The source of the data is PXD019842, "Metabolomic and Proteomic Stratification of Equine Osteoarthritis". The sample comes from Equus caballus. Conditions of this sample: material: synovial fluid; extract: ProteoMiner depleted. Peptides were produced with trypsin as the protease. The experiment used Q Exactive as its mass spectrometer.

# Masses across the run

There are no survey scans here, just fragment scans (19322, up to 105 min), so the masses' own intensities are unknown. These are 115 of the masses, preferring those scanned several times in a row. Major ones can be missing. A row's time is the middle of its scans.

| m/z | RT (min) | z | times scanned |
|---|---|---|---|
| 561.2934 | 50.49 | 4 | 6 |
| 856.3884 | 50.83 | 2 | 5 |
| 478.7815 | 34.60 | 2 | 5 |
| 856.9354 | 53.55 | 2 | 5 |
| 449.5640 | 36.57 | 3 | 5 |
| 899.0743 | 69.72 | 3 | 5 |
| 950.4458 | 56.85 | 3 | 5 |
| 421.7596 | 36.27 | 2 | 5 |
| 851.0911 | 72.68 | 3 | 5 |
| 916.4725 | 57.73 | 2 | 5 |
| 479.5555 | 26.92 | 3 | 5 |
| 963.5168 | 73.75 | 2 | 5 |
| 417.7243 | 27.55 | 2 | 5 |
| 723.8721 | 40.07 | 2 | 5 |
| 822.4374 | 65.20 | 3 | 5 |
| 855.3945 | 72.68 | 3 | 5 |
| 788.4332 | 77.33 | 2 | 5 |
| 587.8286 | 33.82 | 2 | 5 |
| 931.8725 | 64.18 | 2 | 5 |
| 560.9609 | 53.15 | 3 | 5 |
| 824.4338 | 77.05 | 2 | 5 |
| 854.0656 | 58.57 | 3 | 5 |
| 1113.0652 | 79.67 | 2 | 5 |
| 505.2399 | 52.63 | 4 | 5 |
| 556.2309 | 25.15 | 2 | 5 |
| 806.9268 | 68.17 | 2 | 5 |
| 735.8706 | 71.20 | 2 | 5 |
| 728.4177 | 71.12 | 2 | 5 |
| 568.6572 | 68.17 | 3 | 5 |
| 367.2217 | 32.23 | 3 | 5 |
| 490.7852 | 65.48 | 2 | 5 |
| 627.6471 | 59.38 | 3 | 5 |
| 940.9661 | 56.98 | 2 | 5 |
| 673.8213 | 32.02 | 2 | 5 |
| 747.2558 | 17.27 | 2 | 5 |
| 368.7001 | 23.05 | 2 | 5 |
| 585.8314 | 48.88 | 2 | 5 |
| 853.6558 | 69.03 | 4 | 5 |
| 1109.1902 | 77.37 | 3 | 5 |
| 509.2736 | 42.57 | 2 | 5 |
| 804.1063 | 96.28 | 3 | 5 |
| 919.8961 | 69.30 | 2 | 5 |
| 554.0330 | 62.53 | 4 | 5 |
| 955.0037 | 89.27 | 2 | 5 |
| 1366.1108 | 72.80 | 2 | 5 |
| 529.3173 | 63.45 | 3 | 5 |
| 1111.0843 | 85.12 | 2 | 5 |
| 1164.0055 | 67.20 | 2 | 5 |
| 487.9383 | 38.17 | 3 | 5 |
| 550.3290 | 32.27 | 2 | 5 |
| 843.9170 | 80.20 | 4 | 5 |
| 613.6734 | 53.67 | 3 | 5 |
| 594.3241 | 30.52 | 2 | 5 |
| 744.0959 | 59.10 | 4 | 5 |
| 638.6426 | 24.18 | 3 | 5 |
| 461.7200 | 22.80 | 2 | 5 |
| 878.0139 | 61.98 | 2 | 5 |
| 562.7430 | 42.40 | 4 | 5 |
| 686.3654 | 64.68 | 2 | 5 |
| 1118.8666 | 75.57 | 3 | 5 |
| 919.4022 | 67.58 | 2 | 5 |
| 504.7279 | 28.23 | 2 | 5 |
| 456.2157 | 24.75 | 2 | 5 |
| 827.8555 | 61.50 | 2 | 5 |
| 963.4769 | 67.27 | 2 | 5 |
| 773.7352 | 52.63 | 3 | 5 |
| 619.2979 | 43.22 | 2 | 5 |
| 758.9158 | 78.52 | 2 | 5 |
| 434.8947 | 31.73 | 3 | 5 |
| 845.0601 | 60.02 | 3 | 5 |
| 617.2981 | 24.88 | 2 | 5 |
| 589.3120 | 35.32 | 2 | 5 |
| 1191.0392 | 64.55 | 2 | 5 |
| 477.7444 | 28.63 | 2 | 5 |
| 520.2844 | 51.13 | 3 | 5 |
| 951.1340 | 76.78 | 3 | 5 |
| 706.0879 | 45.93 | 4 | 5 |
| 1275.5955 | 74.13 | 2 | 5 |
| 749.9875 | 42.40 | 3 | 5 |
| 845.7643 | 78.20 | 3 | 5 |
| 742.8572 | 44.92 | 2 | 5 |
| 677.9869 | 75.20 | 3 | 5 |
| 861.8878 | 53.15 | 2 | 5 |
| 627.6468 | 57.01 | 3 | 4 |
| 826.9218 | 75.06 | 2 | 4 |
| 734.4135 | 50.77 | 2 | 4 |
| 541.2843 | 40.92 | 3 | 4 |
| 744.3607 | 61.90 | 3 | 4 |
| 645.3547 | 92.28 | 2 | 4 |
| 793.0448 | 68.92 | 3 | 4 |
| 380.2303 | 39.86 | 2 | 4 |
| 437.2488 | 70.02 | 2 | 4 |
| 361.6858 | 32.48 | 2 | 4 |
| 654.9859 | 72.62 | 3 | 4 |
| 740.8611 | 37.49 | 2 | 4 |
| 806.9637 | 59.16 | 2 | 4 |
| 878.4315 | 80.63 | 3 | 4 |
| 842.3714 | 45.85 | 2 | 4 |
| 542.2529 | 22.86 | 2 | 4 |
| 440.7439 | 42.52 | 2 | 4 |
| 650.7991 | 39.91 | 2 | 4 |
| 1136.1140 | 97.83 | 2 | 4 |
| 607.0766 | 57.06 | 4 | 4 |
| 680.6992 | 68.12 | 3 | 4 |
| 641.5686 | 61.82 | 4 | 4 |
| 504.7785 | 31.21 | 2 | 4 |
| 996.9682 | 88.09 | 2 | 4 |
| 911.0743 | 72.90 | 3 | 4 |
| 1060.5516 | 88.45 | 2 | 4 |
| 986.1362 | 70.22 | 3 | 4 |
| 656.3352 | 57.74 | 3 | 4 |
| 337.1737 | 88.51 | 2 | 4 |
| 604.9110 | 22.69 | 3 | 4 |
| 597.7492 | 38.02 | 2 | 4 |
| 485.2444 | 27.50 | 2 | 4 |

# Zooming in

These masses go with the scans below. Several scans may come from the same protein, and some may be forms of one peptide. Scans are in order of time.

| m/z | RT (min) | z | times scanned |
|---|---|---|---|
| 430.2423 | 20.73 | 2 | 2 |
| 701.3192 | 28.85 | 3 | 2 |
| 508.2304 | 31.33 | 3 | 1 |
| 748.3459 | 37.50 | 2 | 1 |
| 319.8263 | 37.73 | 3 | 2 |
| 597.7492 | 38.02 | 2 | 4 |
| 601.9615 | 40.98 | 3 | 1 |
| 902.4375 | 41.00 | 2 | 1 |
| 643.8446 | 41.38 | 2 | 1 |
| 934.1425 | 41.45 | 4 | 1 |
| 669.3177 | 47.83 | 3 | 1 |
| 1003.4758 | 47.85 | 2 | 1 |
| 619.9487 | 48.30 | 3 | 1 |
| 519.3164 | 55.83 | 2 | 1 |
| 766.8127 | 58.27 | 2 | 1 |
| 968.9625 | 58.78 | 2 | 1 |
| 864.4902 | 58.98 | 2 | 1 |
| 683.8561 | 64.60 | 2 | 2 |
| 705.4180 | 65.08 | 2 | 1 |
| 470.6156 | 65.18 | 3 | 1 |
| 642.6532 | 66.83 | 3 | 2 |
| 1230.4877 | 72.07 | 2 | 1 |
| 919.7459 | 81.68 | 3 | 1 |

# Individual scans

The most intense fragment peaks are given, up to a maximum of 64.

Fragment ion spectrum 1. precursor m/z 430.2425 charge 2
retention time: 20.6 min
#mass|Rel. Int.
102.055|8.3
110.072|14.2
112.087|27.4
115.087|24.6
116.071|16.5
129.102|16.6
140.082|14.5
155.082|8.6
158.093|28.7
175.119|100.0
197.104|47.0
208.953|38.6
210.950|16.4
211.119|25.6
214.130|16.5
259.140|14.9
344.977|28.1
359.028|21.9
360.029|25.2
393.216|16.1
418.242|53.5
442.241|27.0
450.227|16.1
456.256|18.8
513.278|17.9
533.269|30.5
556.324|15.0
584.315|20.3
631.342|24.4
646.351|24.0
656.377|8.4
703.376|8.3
Assignment: GRIDAATR
Match probability: 0.99
Labelled peaks: 112.087 immonium R-NH3, 158.093 y1-NH3+, 175.119 y1+, 197.104 b2-NH3+, 214.130 b2+, 259.140 y2-NH3+, 393.216 y7-NH3++, 418.242 y4+, 442.241 b4+, 456.256 internal RIDA, 513.278 b5+, 533.269 y5+, 556.324 a6+, 584.315 b6+, 646.351 y6+

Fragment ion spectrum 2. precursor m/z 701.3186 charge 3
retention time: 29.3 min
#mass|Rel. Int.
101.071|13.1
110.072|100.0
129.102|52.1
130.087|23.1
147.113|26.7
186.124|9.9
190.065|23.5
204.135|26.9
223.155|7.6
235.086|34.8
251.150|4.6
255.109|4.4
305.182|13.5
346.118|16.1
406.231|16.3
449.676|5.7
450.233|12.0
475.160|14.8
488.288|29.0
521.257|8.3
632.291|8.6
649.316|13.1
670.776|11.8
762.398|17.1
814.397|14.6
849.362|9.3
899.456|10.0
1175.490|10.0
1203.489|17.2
Assignment: [Carbamidomethyl]-C[Carbamidomethyl]QEPC[Carbamidomethyl]RDTVHIQDTTGK
Match probability: 0.75
Labelled peaks: 101.071 immonium Q, 110.072 immonium H, 129.102 y1-H2O+, 130.087 y1-NH3+, 147.113 y1+, 186.124 y2-H2O+, 190.065 a1+, 204.135 y2+, 223.155 internal HI-CO, 251.150 internal HI, 305.182 y3+, 346.118 b2+, 406.231 y4+, 450.233 y8++, 475.160 b3+, 521.257 y5+, 632.291 y6-NH3+, 649.316 y6+, 670.776 b10++, 762.398 y7+, 814.397 y14++, 899.456 y8+, 1175.490 a9+, 1203.489 b9+

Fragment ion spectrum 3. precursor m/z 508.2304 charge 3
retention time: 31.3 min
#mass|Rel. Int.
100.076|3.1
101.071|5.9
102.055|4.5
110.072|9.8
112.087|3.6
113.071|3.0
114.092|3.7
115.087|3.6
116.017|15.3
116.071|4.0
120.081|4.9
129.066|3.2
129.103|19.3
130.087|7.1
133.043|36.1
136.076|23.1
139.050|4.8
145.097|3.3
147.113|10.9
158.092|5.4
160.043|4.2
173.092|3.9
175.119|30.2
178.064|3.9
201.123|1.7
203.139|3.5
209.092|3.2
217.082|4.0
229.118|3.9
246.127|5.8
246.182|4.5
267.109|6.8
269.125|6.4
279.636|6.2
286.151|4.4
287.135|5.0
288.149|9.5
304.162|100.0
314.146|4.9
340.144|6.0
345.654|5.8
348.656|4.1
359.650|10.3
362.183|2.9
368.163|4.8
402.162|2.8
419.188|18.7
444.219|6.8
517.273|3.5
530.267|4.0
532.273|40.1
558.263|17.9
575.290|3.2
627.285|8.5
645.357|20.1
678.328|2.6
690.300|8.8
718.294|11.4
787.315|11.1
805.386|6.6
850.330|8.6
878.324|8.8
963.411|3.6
Assignment: ATRDNC[Carbamidomethyl]C[Carbamidomethyl]ILDER
Match probability: 0.99
Labelled peaks: 102.055 immonium E, 112.087 immonium R-NH3, 133.043 immonium C(cam), 145.097 a2+, 158.092 y1-NH3+, 173.092 b2+, 175.119 y1+, 201.123 internal LD-CO, 229.118 internal LD, 279.636 b5++, 286.151 y2-H2O+, 287.135 y2-NH3+, 304.162 y2+, 359.650 b6++, 402.162 y3-NH3+, 419.188 y3+, 444.219 b4+, 530.267 a5+, 532.273 y4+, 558.263 b5+, 645.357 y5+, 690.300 a6+, 718.294 b6+, 805.386 y6+, 850.330 a7+, 878.324 b7+

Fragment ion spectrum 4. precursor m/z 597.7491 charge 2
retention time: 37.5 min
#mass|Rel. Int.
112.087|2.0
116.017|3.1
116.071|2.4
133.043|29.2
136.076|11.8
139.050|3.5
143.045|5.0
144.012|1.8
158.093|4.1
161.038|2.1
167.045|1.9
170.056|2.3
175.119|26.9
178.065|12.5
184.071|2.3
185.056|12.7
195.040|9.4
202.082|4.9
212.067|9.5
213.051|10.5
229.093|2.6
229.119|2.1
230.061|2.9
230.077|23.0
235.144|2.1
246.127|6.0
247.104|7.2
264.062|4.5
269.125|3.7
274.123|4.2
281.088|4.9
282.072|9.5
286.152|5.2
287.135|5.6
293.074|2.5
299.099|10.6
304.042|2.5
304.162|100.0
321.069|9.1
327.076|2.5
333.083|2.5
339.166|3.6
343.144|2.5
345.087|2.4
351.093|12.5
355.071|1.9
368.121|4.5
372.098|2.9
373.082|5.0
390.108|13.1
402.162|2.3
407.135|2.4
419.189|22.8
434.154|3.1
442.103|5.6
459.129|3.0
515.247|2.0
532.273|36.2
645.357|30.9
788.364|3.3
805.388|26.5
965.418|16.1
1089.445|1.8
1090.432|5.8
Relative to scan 3, the neutral mass is about 328.19 Da lighter. Shared peaks include that scan's y1+, y2+, y3+, y4+, y5+ and y6+. Moved by the same mass: that scan's b5+ to 230.077 (b2+ here), b6+ to 390.108 (b3+ here).
Assignment: DNC[Carbamidomethyl]C[Carbamidomethyl]ILDER
Match probability: 0.99
Labelled peaks: 112.087 immonium R-NH3, 133.043 immonium C(cam), 158.093 y1-NH3+, 175.119 y1+, 202.082 a2+, 212.067 b2-H2O+, 213.051 b2-NH3+, 229.119 internal LD, 230.077 b2+, 246.127 internal C[Carbamidomethyl]I-CO, 274.123 internal C[Carbamidomethyl]I, 286.152 y2-H2O+, 287.135 y2-NH3+, 293.074 internal C[Carbamidomethyl]C[Carbamidomethyl]-CO, 304.162 y2+, 321.069 internal C[Carbamidomethyl]C[Carbamidomethyl], 372.098 b3-H2O+, 373.082 b3-NH3+, 390.108 b3+, 402.162 y3-NH3+, 419.189 y3+, 434.154 internal C[Carbamidomethyl]C[Carbamidomethyl]I, 515.247 y4-NH3+, 532.273 y4+, 645.357 y5+, 788.364 y6-NH3+, 805.388 y6+, 965.418 y7+

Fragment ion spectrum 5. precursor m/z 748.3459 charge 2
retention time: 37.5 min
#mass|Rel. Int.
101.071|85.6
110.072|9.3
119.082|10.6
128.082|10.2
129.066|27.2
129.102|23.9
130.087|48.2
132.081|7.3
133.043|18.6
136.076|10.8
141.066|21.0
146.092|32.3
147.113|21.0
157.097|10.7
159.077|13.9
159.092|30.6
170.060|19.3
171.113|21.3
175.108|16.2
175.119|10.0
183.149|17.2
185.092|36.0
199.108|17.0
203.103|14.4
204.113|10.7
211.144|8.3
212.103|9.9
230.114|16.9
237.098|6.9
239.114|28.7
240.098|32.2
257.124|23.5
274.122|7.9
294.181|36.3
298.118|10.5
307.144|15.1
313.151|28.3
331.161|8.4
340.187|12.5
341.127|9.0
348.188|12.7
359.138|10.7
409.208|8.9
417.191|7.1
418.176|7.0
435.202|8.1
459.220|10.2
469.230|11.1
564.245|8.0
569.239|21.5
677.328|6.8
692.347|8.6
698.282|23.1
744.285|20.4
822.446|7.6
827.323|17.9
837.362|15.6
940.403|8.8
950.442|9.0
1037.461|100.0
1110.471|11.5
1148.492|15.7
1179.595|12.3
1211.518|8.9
Assignment: TTQQPLEEC[Carbamidomethyl]DFK
Match probability: 0.99
Labelled peaks: 101.071 immonium Q, 129.102 y1-H2O+, 130.087 y1-NH3+, 133.043 immonium C(cam), 147.113 y1+, 175.108 a2+, 185.092 b2-H2O+, 203.103 b2+, 294.181 y2+, 313.151 b3-H2O+, 331.161 b3+, 340.187 internal PLE, 409.208 y3+, 459.220 b4+, 469.230 internal PLEE, 569.239 y4+, 698.282 y5+, 744.285 internal PLEEC[Carbamidomethyl]D, 827.323 y6+, 940.403 y7+, 1037.461 y8+, 1148.492 y9-NH3+

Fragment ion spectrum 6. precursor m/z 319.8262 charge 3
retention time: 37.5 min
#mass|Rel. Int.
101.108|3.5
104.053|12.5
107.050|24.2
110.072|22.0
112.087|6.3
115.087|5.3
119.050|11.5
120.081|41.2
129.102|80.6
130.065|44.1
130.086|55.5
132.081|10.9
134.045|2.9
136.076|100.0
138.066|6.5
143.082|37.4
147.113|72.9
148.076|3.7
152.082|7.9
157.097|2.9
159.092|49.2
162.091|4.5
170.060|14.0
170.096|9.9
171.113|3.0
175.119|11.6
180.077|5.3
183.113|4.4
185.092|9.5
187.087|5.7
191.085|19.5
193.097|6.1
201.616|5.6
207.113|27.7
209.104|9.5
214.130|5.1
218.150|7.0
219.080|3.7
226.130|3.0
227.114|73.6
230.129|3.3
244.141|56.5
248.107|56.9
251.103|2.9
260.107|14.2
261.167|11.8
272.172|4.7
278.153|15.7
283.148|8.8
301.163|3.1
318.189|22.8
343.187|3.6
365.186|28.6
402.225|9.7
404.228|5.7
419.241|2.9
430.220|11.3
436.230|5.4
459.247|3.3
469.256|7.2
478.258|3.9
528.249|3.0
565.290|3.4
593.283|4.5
Assignment: SRWYSMK
Match probability: 0.99
Labelled peaks: 101.108 immonium K, 104.053 immonium M, 112.087 immonium R-NH3, 129.102 y1-H2O+, 130.086 y1-NH3+, 136.076 immonium Y, 147.113 y1+, 159.092 immonium W, 191.085 internal SM-CO, 219.080 internal SM, 226.130 b2-H2O+, 227.114 b2-NH3+, 244.141 b2+, 251.103 internal YS, 278.153 y2+, 343.187 internal RW, 365.186 y3+, 402.225 a3+, 430.220 b3+, 528.249 y4+, 565.290 a4+, 593.283 b4+

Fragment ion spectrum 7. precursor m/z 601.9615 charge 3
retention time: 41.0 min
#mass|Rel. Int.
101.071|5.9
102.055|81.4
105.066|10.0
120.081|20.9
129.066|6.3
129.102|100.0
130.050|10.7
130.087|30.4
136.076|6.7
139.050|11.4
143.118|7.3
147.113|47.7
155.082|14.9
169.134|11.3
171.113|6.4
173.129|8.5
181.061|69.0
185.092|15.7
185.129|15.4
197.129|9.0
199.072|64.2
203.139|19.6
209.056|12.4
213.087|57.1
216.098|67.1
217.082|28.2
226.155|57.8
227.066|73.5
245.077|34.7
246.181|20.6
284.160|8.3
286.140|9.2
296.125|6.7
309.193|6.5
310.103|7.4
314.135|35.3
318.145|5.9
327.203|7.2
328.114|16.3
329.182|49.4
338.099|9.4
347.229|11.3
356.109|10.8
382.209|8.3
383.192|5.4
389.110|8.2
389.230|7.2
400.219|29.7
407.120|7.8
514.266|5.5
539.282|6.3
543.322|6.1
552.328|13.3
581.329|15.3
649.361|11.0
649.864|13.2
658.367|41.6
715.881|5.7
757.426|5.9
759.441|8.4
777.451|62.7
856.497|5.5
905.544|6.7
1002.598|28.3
Assignment: EDEDPDTPKPVSFTVK
Match probability: 0.99
Labelled peaks: 102.055 a1+, 120.081 immonium F, 129.102 y1-H2O+, 130.087 y1-NH3+, 147.113 y1+, 169.134 internal PV-CO, 185.092 internal DP-CO, 197.129 internal PV, 213.087 internal DP, 217.082 a2+, 226.155 internal PK, 227.066 b2-H2O+, 245.077 b2+, 246.181 y2+, 284.160 internal PVS, 296.125 internal PDT-H2O, 309.193 internal TPK-H2O, 314.135 internal PDT, 327.203 internal TPK, 328.114 internal DPD, 347.229 y3+, 356.109 b3-H2O+, 389.230 y7++, 539.282 internal PDTPK, 543.322 y10-H2O++, 552.328 y10++, 581.329 y5+, 649.361 y12-H2O++, 649.864 y12-H2O++ isotope, 658.367 y12++, 715.881 y13++, 759.441 y7-H2O+, 777.451 y7+, 905.544 y8+, 1002.598 y9+

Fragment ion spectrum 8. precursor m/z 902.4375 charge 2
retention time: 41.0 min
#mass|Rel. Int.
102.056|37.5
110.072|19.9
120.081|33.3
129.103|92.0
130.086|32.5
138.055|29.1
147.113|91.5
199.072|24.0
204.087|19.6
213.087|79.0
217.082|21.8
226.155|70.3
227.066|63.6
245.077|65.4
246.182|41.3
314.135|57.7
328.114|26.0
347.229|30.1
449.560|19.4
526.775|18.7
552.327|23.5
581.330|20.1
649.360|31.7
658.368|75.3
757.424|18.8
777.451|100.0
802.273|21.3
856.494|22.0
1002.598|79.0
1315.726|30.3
The same neutral mass as scan 7, at another charge and at about the same time. Recurring here: scan 7's y1+, y2+, y3+, y5+, y7+, y9+, y10++ and y12++.
Assignment: EDEDPDTPKPVSFTVK
Match probability: 0.99
Labelled peaks: 102.056 a1+, 120.081 immonium F, 129.103 y1-H2O+, 130.086 y1-NH3+, 147.113 y1+, 213.087 internal DP, 217.082 a2+, 226.155 internal PK, 227.066 b2-H2O+, 245.077 b2+, 246.182 y2+, 314.135 internal PDT, 328.114 internal DPD, 347.229 y3+, 552.327 y10++, 581.330 y5+, 649.360 y12-H2O++, 658.368 y12++, 777.451 y7+, 802.273 b7+, 1002.598 y9+, 1315.726 y12+

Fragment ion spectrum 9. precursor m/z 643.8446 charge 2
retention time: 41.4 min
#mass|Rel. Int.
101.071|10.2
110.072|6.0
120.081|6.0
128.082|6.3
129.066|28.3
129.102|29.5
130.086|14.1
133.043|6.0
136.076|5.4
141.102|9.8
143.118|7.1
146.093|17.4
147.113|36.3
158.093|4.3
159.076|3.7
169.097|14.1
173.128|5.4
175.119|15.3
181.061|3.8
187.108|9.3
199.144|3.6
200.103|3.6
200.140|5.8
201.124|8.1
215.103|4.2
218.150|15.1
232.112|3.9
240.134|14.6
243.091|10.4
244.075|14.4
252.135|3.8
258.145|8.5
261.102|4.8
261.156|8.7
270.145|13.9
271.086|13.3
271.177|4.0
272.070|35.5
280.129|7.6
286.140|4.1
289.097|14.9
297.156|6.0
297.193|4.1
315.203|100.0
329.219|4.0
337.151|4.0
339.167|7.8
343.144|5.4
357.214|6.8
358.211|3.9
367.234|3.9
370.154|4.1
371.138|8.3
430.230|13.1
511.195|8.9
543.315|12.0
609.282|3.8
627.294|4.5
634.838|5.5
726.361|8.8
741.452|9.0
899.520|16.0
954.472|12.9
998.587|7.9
Assignment: QC[Carbamidomethyl]VGTVVLDPAK
Match probability: 0.99
Labelled peaks: 101.071 a1+, 129.102 y1-H2O+, 130.086 y1-NH3+, 133.043 immonium C(cam), 141.102 internal PA-CO, 147.113 y1+, 159.076 internal GT, 169.097 internal PA, 199.144 internal VV, 200.140 y2-H2O+, 201.124 y2-NH3+, 218.150 y2+, 240.134 internal VGT-H2O, 258.145 internal VGT, 261.102 a2+, 271.086 b2-H2O+, 272.070 b2-NH3+, 289.097 b2+, 297.193 y3-H2O+, 315.203 y3+, 357.214 internal VGTV, 370.154 b3-H2O+, 371.138 b3-NH3+, 430.230 y4+, 543.315 y5+, 627.294 b6-H2O+, 634.838 p-H2O++, 726.361 b7-H2O+, 741.452 y7+, 899.520 y9+, 954.472 b9-H2O+, 998.587 y10+

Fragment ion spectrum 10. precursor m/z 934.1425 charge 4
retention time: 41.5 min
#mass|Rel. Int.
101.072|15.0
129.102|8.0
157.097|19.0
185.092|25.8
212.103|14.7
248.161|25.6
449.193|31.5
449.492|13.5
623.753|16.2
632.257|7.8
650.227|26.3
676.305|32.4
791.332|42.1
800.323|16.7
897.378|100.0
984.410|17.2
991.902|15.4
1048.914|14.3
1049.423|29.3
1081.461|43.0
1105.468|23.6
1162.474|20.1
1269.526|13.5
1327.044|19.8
Assignment: DPYSRGDPC[Carbamidomethyl]NTIC[Carbamidomethyl]C[Carbamidomethyl]REDLNSQNPSPGGC[Carbamidomethyl]YDTK
Match probability: 0.90
Labelled peaks: 101.072 immonium Q, 129.102 y1-H2O+, 185.092 a2+, 212.103 internal NP, 248.161 y2+, 449.193 y8++, 632.257 b11++, 650.227 internal PGGC[Carbamidomethyl]YD, 676.305 b6+, 791.332 b7+, 800.323 y7+, 897.378 y8+, 984.410 y9+, 1048.914 b17++, 1049.423 b17++ isotope, 1081.461 y10+, 1327.044 b22++

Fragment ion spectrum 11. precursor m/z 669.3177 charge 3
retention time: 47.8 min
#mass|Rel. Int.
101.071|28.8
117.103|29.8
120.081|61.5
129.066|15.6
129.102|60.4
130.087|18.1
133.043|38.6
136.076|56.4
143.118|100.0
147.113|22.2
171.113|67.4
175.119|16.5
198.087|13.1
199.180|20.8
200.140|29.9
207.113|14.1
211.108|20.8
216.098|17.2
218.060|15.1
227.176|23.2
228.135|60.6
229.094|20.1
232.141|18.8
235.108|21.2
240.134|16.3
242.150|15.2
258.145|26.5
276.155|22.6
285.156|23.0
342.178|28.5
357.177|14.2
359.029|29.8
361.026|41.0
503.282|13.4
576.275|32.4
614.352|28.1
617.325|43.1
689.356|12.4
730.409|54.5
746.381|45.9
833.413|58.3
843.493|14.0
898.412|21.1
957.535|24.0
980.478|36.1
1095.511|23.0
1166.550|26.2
Assignment: VQGC[Carbamidomethyl]TSQAGC[Carbamidomethyl]NLLNNIEK
Match probability: 0.90
Labelled peaks: 101.071 immonium Q, 129.102 y1-H2O+, 130.087 y1-NH3+, 133.043 immonium C(cam), 147.113 y1+, 200.140 a2+, 211.108 b2-NH3+, 228.135 b2+, 258.145 y2-H2O+, 276.155 y2+, 285.156 b3+, 342.178 internal LNN, 357.177 internal NIE, 503.282 y4+, 617.325 y5+, 730.409 y6+, 843.493 y7+, 957.535 y8+

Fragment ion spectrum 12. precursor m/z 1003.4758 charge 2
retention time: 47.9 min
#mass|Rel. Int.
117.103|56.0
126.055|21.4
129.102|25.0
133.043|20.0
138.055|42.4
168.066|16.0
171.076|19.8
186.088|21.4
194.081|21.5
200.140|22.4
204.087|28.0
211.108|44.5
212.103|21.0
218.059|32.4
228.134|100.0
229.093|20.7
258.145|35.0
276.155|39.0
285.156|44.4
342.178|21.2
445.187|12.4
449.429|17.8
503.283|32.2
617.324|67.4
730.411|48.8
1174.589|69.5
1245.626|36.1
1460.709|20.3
The same neutral mass as scan 11, in a different charge state and at about the same time. Shared peaks include scan 11's b2+, b3+, y2+, y4+, y5+ and y6+.
Assignment: VQGC[Carbamidomethyl]TSQAGC[Carbamidomethyl]NLLNNIEK
Match probability: 0.99
Labelled peaks: 129.102 y1-H2O+, 133.043 immonium C(cam), 186.088 internal QG, 200.140 a2+, 211.108 b2-NH3+, 218.059 internal GC[Carbamidomethyl], 228.134 b2+, 229.093 internal NN, 258.145 y2-H2O+, 276.155 y2+, 285.156 b3+, 342.178 internal LNN, 445.187 b4+, 503.283 y4+, 617.324 y5+, 730.411 y6+, 1174.589 y10+, 1245.626 y11+, 1460.709 y13+

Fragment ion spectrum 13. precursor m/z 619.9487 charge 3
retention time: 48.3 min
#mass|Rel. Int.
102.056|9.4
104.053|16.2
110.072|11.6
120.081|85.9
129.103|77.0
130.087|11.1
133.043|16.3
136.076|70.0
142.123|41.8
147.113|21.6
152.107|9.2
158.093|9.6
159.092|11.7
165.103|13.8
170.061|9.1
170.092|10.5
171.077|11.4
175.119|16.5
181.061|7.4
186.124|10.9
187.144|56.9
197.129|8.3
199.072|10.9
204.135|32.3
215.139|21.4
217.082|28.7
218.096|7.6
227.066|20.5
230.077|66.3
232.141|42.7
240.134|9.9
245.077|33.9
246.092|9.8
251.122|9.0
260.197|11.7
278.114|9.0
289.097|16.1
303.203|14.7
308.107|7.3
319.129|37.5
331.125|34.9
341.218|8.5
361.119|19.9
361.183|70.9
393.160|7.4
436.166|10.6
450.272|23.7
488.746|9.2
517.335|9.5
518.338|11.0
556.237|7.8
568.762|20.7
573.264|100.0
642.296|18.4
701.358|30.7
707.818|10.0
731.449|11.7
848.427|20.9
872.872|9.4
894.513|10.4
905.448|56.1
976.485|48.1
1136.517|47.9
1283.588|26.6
Assignment: ITDNMFC[Carbamidomethyl]AGFKPDEGR
Match probability: 0.99
Labelled peaks: 102.056 immonium E, 104.053 immonium M, 120.081 immonium F, 133.043 immonium C(cam), 158.093 y1-NH3+, 175.119 y1+, 187.144 a2+, 197.129 b2-H2O+, 199.072 internal TD-H2O, 215.139 b2+, 217.082 internal TD, 218.096 internal NM-CO, 227.066 internal DE-H2O, 230.077 internal DN, 232.141 y2+, 245.077 internal DE, 246.092 internal NM, 289.097 internal C[Carbamidomethyl]AG, 308.107 internal FC[Carbamidomethyl], 331.125 internal TDN, 361.119 internal DNM, 361.183 y3+, 393.160 internal NMF, 436.166 internal FC[Carbamidomethyl]AG, 488.746 y9++, 556.237 y5-NH3+, 568.762 y10++, 573.264 y5+, 642.296 y11++, 701.358 y6+, 707.818 y12++, 848.427 y7+, 872.872 y15++, 905.448 y8+, 976.485 y9+, 1136.517 y10+, 1283.588 y11+

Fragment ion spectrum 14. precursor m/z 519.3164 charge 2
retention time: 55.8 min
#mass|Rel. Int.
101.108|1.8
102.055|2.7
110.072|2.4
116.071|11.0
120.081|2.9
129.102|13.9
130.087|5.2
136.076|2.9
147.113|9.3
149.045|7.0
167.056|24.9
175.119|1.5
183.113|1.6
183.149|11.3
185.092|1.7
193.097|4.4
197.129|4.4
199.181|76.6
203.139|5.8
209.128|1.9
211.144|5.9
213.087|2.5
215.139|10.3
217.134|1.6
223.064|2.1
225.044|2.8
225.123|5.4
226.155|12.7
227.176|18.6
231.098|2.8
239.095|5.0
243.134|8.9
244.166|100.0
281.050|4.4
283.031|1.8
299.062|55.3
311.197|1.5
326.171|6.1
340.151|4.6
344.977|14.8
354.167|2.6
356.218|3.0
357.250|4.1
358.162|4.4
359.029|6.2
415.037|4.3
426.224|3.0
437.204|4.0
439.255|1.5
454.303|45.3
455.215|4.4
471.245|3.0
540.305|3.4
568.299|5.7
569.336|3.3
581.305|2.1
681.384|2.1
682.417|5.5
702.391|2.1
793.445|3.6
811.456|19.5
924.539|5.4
Assignment: LLELDPLPK
Match probability: 0.99
Labelled peaks: 101.108 immonium K, 102.055 immonium E, 129.102 y1-H2O+, 130.087 y1-NH3+, 147.113 y1+, 183.149 internal PL-CO, 185.092 internal DP-CO, 199.181 a2+, 211.144 internal PL, 213.087 internal DP, 215.139 internal LE-CO, 225.123 internal LE-H2O, 226.155 y2-H2O+, 227.176 b2+, 243.134 internal LE, 244.166 y2+, 326.171 internal LDP, 340.151 internal ELD-H2O, 356.218 b3+, 357.250 y3+, 358.162 internal ELD, 439.255 internal LDPL, 454.303 y4+, 455.215 internal ELDP, 471.245 internal LELD, 681.384 b6+, 682.417 y6+, 793.445 y7-H2O+, 811.456 y7+, 924.539 y8+

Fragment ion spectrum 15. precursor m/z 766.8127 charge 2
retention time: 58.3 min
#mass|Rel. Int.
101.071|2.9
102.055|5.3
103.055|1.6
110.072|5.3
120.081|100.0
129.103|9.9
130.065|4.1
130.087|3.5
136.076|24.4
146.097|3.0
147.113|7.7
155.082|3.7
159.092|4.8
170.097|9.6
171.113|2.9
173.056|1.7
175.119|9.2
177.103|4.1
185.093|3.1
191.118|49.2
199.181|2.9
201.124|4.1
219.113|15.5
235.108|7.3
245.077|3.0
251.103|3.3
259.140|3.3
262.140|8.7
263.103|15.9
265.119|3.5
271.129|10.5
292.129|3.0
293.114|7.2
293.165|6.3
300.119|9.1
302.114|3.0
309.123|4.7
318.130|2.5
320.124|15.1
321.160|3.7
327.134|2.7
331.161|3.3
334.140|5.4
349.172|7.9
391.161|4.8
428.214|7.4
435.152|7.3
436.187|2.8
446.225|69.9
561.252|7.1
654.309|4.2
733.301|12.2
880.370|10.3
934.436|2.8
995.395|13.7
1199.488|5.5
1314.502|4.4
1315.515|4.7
Assignment: AFDGFDFGDDPSDK
Match probability: 0.99
Labelled peaks: 120.081 immonium F, 129.103 y1-H2O+, 130.087 y1-NH3+, 147.113 y1+, 173.056 internal DG, 185.093 internal PS, 191.118 a2+, 219.113 b2+, 235.108 internal FD-CO, 262.140 y2+, 263.103 internal FD, 300.119 internal DPS, 320.124 internal FDG, 331.161 y3-H2O+, 334.140 b3+, 349.172 y3+, 391.161 b4+, 428.214 y4-H2O+, 435.152 internal DGFD, 446.225 y4+, 561.252 y5+, 733.301 y7+, 880.370 y8+, 995.395 y9+, 1199.488 y11+, 1314.502 y12+, 1315.515 y12+ isotope

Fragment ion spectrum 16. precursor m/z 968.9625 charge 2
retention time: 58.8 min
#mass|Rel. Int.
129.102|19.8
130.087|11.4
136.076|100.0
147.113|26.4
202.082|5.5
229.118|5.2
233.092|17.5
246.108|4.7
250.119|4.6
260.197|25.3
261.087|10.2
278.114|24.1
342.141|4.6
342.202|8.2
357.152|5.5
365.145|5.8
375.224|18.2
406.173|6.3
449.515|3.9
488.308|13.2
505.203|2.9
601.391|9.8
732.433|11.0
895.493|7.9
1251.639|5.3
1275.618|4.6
Assignment: YNSGTYNNQYMILDLK
Match probability: 0.99
Labelled peaks: 129.102 y1-H2O+, 130.087 y1-NH3+, 136.076 immonium Y, 147.113 y1+, 202.082 internal NS, 229.118 internal LD, 246.108 internal SGT, 250.119 a2+, 260.197 y2+, 261.087 b2-NH3+, 278.114 b2+, 342.202 internal ILD, 357.152 internal NNQ, 365.145 b3+, 375.224 y3+, 406.173 internal NQY, 488.308 y4+, 505.203 b5-H2O+, 601.391 y5+, 732.433 y6+, 895.493 y7+, 1251.639 y10+

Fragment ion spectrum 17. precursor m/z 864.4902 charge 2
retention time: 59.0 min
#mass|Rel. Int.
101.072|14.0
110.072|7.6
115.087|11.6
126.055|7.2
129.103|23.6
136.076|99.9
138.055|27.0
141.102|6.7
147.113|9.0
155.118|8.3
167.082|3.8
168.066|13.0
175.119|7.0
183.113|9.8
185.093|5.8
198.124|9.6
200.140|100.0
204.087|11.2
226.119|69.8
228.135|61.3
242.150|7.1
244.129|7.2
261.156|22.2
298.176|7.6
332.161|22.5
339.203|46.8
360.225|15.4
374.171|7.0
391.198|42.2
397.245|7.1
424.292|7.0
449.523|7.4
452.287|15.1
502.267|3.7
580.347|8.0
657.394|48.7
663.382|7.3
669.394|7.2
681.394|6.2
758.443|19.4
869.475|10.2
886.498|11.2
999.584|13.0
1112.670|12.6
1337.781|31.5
Assignment: NLYPQLIQTPSIVNK
Match probability: 0.99
Labelled peaks: 101.072 immonium Q, 129.103 y1-H2O+, 136.076 immonium Y, 147.113 y1+, 167.082 internal PS-H2O, 185.093 internal PS, 198.124 internal PQ-CO, 200.140 a2+, 226.119 internal PQ, 228.135 b2+, 242.150 internal QL, 244.129 y2-NH3+, 261.156 y2+, 298.176 internal PSI, 339.203 internal PQL, 360.225 y3+, 374.171 b3-NH3+, 391.198 b3+, 397.245 internal PSIV, 452.287 internal PQLI, 502.267 internal LYPQ, 580.347 internal PQLIQ, 657.394 y6+, 669.394 y12++, 681.394 internal PQLIQT, 758.443 y7+, 869.475 y8-NH3+, 886.498 y8+, 999.584 y9+, 1112.670 y10+, 1337.781 y12+

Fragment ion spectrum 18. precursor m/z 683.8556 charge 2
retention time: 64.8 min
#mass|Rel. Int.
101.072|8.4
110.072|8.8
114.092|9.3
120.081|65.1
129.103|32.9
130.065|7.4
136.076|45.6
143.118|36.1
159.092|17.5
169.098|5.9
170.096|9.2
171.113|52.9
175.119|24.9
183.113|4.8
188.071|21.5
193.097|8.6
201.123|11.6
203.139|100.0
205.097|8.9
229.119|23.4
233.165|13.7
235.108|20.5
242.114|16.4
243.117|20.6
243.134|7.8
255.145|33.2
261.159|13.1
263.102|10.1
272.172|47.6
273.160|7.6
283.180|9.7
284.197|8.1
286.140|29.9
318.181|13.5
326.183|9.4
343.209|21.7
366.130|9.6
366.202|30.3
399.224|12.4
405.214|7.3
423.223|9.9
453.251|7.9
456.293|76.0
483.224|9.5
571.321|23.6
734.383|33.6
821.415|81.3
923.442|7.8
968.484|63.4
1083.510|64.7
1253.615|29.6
Assignment: LGLDFSYDLAPR
Match probability: 0.99
Labelled peaks: 120.081 immonium F, 136.076 immonium Y, 143.118 a2+, 169.098 internal AP, 171.113 b2+, 175.119 y1+, 201.123 internal LD-CO, 229.119 internal LD, 235.108 internal FS, 255.145 y2-NH3+, 263.102 internal DF, 272.172 y2+, 284.197 b3+, 286.140 internal GLD, 326.183 y3-NH3+, 343.209 y3+, 366.130 internal SYD, 399.224 b4+, 456.293 y4+, 571.321 y5+, 734.383 y6+, 821.415 y7+, 968.484 y8+, 1083.510 y9+, 1253.615 y11+

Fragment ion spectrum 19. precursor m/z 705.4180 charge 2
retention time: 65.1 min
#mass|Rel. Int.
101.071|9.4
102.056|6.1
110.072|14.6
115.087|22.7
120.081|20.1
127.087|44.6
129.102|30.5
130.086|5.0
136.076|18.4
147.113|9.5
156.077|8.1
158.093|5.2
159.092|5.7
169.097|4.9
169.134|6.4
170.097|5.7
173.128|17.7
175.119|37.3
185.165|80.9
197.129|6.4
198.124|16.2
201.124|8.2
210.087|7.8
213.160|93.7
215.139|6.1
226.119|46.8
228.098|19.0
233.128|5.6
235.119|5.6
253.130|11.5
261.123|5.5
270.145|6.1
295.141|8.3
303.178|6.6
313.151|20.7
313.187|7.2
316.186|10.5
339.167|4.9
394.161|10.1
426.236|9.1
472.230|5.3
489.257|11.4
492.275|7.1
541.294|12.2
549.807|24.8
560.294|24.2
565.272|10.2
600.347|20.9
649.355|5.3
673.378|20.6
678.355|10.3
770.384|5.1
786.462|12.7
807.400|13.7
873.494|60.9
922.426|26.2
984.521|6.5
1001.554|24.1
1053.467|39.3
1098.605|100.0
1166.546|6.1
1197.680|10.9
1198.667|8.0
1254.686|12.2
Assignment: LVVPQSLLAWQR
Match probability: 0.99
Labelled peaks: 101.071 immonium Q, 158.093 y1-NH3+, 159.092 immonium W, 169.134 internal VP-CO, 173.128 internal SL-CO, 175.119 y1+, 185.165 a2+, 197.129 internal VP, 198.124 internal PQ-CO, 201.124 internal SL, 213.160 b2+, 226.119 internal PQ, 295.141 internal PQS-H2O, 303.178 y2+, 313.151 internal PQS, 426.236 internal PQSL, 472.230 y3-NH3+, 489.257 y3+, 492.275 y8-H2O++, 541.294 y9-NH3++, 549.807 y9++, 560.294 y4+, 673.378 y5+, 786.462 y6+, 873.494 y7+, 984.521 y8-NH3+, 1001.554 y8+, 1098.605 y9+, 1197.680 y10+
Probably mixed in: ASSIMDELFQDR/2 at m/z 706.33, with 565.272 y4+, 678.355 y5+, 807.400 y6+, 922.426 y7+, 1053.467 y8+, 1166.546 y9+

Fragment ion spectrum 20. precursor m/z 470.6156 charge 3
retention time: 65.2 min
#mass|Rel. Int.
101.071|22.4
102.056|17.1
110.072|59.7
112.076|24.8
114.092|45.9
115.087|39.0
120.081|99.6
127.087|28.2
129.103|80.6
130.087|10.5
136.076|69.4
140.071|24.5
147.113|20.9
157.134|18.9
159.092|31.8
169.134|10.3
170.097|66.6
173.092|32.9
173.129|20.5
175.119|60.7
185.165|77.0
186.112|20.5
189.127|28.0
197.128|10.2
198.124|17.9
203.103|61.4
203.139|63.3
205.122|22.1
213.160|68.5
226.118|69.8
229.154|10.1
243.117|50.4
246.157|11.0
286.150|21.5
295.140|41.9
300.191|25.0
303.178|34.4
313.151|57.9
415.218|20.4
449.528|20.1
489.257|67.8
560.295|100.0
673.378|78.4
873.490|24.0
The same neutral mass as scan 19, at another charge and at about the same time. Recurring here: scan 19's b2+, y1+, y2+, y3+, y4+, y5+ and y7+.
Assignment: LVVPQSLLAWQR
Match probability: 0.99
Labelled peaks: 101.071 immonium Q, 159.092 immonium W, 175.119 y1+, 185.165 a2+, 213.160 b2+, 286.150 y2-NH3+, 295.140 internal PQS-H2O, 303.178 y2+, 313.151 internal PQS, 489.257 y3+, 560.295 y4+, 673.378 y5+, 873.490 y7+

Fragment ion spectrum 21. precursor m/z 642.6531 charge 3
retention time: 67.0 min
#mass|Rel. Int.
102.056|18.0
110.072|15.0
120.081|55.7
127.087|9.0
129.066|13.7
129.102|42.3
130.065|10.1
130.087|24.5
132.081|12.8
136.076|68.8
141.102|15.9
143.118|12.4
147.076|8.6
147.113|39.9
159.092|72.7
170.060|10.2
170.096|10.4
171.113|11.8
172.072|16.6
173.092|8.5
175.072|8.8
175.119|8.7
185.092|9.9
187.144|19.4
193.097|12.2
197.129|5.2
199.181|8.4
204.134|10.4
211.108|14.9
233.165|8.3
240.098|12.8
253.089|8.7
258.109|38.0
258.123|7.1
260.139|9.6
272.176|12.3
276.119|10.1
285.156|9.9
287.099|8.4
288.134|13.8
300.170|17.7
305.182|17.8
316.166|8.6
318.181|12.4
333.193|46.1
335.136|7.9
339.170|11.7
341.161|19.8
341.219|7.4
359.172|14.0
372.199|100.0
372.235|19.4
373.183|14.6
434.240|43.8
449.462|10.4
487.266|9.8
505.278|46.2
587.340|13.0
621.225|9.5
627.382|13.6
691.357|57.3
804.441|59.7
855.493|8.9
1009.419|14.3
Assignment: SSTLNGYDNGIIWATWK
Match probability: 0.99
Labelled peaks: 129.102 y1-H2O+, 130.087 y1-NH3+, 136.076 immonium Y, 143.118 internal GI-CO, 147.076 a2+, 147.113 y1+, 159.092 immonium W, 171.113 internal GI, 172.072 internal NG, 173.092 internal AT, 175.072 b2+, 258.109 b3-H2O+, 258.123 internal WA, 260.139 internal TW-CO, 272.176 internal IW-CO, 276.119 b3+, 285.156 internal LNG, 287.099 internal DNG, 288.134 internal TW, 300.170 internal IW, 316.166 y2-NH3+, 333.193 y2+, 335.136 internal NGY, 341.161 internal WAT-H2O, 359.172 internal WAT, 434.240 y3+, 487.266 y4-H2O+, 505.278 y4+, 691.357 y5+, 804.441 y6+, 1009.419 b10+

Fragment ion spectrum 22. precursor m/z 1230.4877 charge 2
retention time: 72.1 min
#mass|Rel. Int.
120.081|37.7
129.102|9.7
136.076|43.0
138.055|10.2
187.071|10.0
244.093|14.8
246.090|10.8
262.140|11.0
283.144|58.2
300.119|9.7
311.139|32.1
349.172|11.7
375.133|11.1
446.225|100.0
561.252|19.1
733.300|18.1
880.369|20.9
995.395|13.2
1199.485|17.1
Compared with scan 15, this peptide measures about 927.35 Da heavier. Recurring here: scan 15's y2+, y3+, y4+, y5+, y7+, y8+, y9+ and y11+.
Assignment: YFMGGEAGDAFDGFDFGDDPSDK
Match probability: 0.90
Labelled peaks: 120.081 immonium F, 129.102 y1-H2O+, 136.076 immonium Y, 187.071 internal GE, 244.093 internal GGE, 246.090 internal MGG, 262.140 y2+, 283.144 a2+, 300.119 internal DPS, 311.139 b2+, 349.172 y3+, 375.133 internal MGGE, 446.225 y4+, 561.252 y5+, 733.300 y7+, 880.369 y8+, 995.395 y9+, 1199.485 y11+

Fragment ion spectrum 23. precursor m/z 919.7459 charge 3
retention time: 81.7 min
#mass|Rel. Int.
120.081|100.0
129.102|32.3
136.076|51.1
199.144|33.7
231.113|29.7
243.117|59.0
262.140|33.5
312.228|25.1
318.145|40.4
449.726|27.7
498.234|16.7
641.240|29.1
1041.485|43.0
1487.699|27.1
Assignment: [Delta:H(2)C(2)]-FGSYC[Carbamidomethyl]PTTC[Carbamidomethyl]GIADFLSNYQTSVDK
Match probability: 0.40
Labelled peaks: 120.081 immonium F, 129.102 y1-H2O+, 136.076 immonium Y, 231.113 b2+, 262.140 y2+, 318.145 b3+, 641.240 b5+, 1041.485 y9+, 1487.699 y13+

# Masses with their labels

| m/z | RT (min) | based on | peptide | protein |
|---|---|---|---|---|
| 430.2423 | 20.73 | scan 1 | GRIDAATR | FGG |
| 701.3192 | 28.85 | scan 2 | [Carbamidomethyl]-C[Carbamidomethyl]QEPC[Carbamidomethyl]RDTVHIQDTTGK (uncertain) | FGG, if the peptide is right |
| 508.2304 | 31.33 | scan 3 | ATRDNC[Carbamidomethyl]C[Carbamidomethyl]ILDER | FGG |
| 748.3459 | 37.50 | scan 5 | TTQQPLEEC[Carbamidomethyl]DFK | Uncharacterized protein (A0A9L0TAT0) |
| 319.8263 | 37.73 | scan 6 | SRWYSMK | FGG |
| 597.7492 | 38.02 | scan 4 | DNC[Carbamidomethyl]C[Carbamidomethyl]ILDER | FGG |
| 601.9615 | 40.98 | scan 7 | EDEDPDTPKPVSFTVK | Uncharacterized protein (A0A9L0TAT0) |
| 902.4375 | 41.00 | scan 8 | EDEDPDTPKPVSFTVK | Uncharacterized protein (A0A9L0TAT0) |
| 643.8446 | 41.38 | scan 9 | QC[Carbamidomethyl]VGTVVLDPAK | Uncharacterized protein (A0A9L0TAT0) |
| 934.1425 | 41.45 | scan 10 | DPYSRGDPC[Carbamidomethyl]NTIC[Carbamidomethyl]C[Carbamidomethyl]REDLNSQNPSPGGC[Carbamidomethyl]YDTK | PLBD1 |
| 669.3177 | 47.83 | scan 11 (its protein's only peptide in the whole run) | VQGC[Carbamidomethyl]TSQAGC[Carbamidomethyl]NLLNNIEK | UPAR/Ly6 domain-containing protein (A0A9L0SQH8) (rests on one peptide) |
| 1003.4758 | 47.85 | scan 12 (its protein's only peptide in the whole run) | VQGC[Carbamidomethyl]TSQAGC[Carbamidomethyl]NLLNNIEK | UPAR/Ly6 domain-containing protein (A0A9L0SQH8) (rests on one peptide) |
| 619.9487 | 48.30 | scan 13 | ITDNMFC[Carbamidomethyl]AGFKPDEGR | Prothrombin (F7BFJ1) |
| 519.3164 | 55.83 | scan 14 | LLELDPLPK | Uncharacterized protein (A0A9L0TAT0) |
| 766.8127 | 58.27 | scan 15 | AFDGFDFGDDPSDK | FGG |
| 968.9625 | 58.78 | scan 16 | YNSGTYNNQYMILDLK | PLBD1 |
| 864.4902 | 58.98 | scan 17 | NLYPQLIQTPSIVNK | PLBD1 |
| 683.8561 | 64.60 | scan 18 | LGLDFSYDLAPR | PLBD1 |
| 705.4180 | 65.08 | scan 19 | LVVPQSLLAWQR | PLBD1 |
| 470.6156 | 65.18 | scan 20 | LVVPQSLLAWQR | PLBD1 |
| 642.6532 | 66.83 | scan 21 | SSTLNGYDNGIIWATWK | FGG |
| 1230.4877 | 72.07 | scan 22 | YFMGGEAGDAFDGFDFGDDPSDK | FGG |
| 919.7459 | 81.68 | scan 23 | [Delta:H(2)C(2)]-FGSYC[Carbamidomethyl]PTTC[Carbamidomethyl]GIADFLSNYQTSVDK (only a guess) | FGG, if the peptide is right |

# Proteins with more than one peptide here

- Scans 1, 3, 4, 6, 15, 21 and 22: 7 peptides of Fibrinogen gamma chain (FGG, F6W2Y1). These scans cover residues 29-40, 103-110, 313-335 and 390-413 of its 444 residues. Scans 2 and 23 may belong here too.
- Scans 5, 7, 8, 9 and 14: 4 peptides of Uncharacterized protein (A0A9L0TAT0). These scans cover residues 110-134, 141-152 and 159-170 of its 210 residues.
- Scans 10, 16, 17, 18, 19 and 20: 5 peptides of Phospholipase B-like (PLBD1, A0A9L0S1D6). These scans cover residues 121-135, 315-326, 347-362, 423-434 and 463-494 of its 557 residues.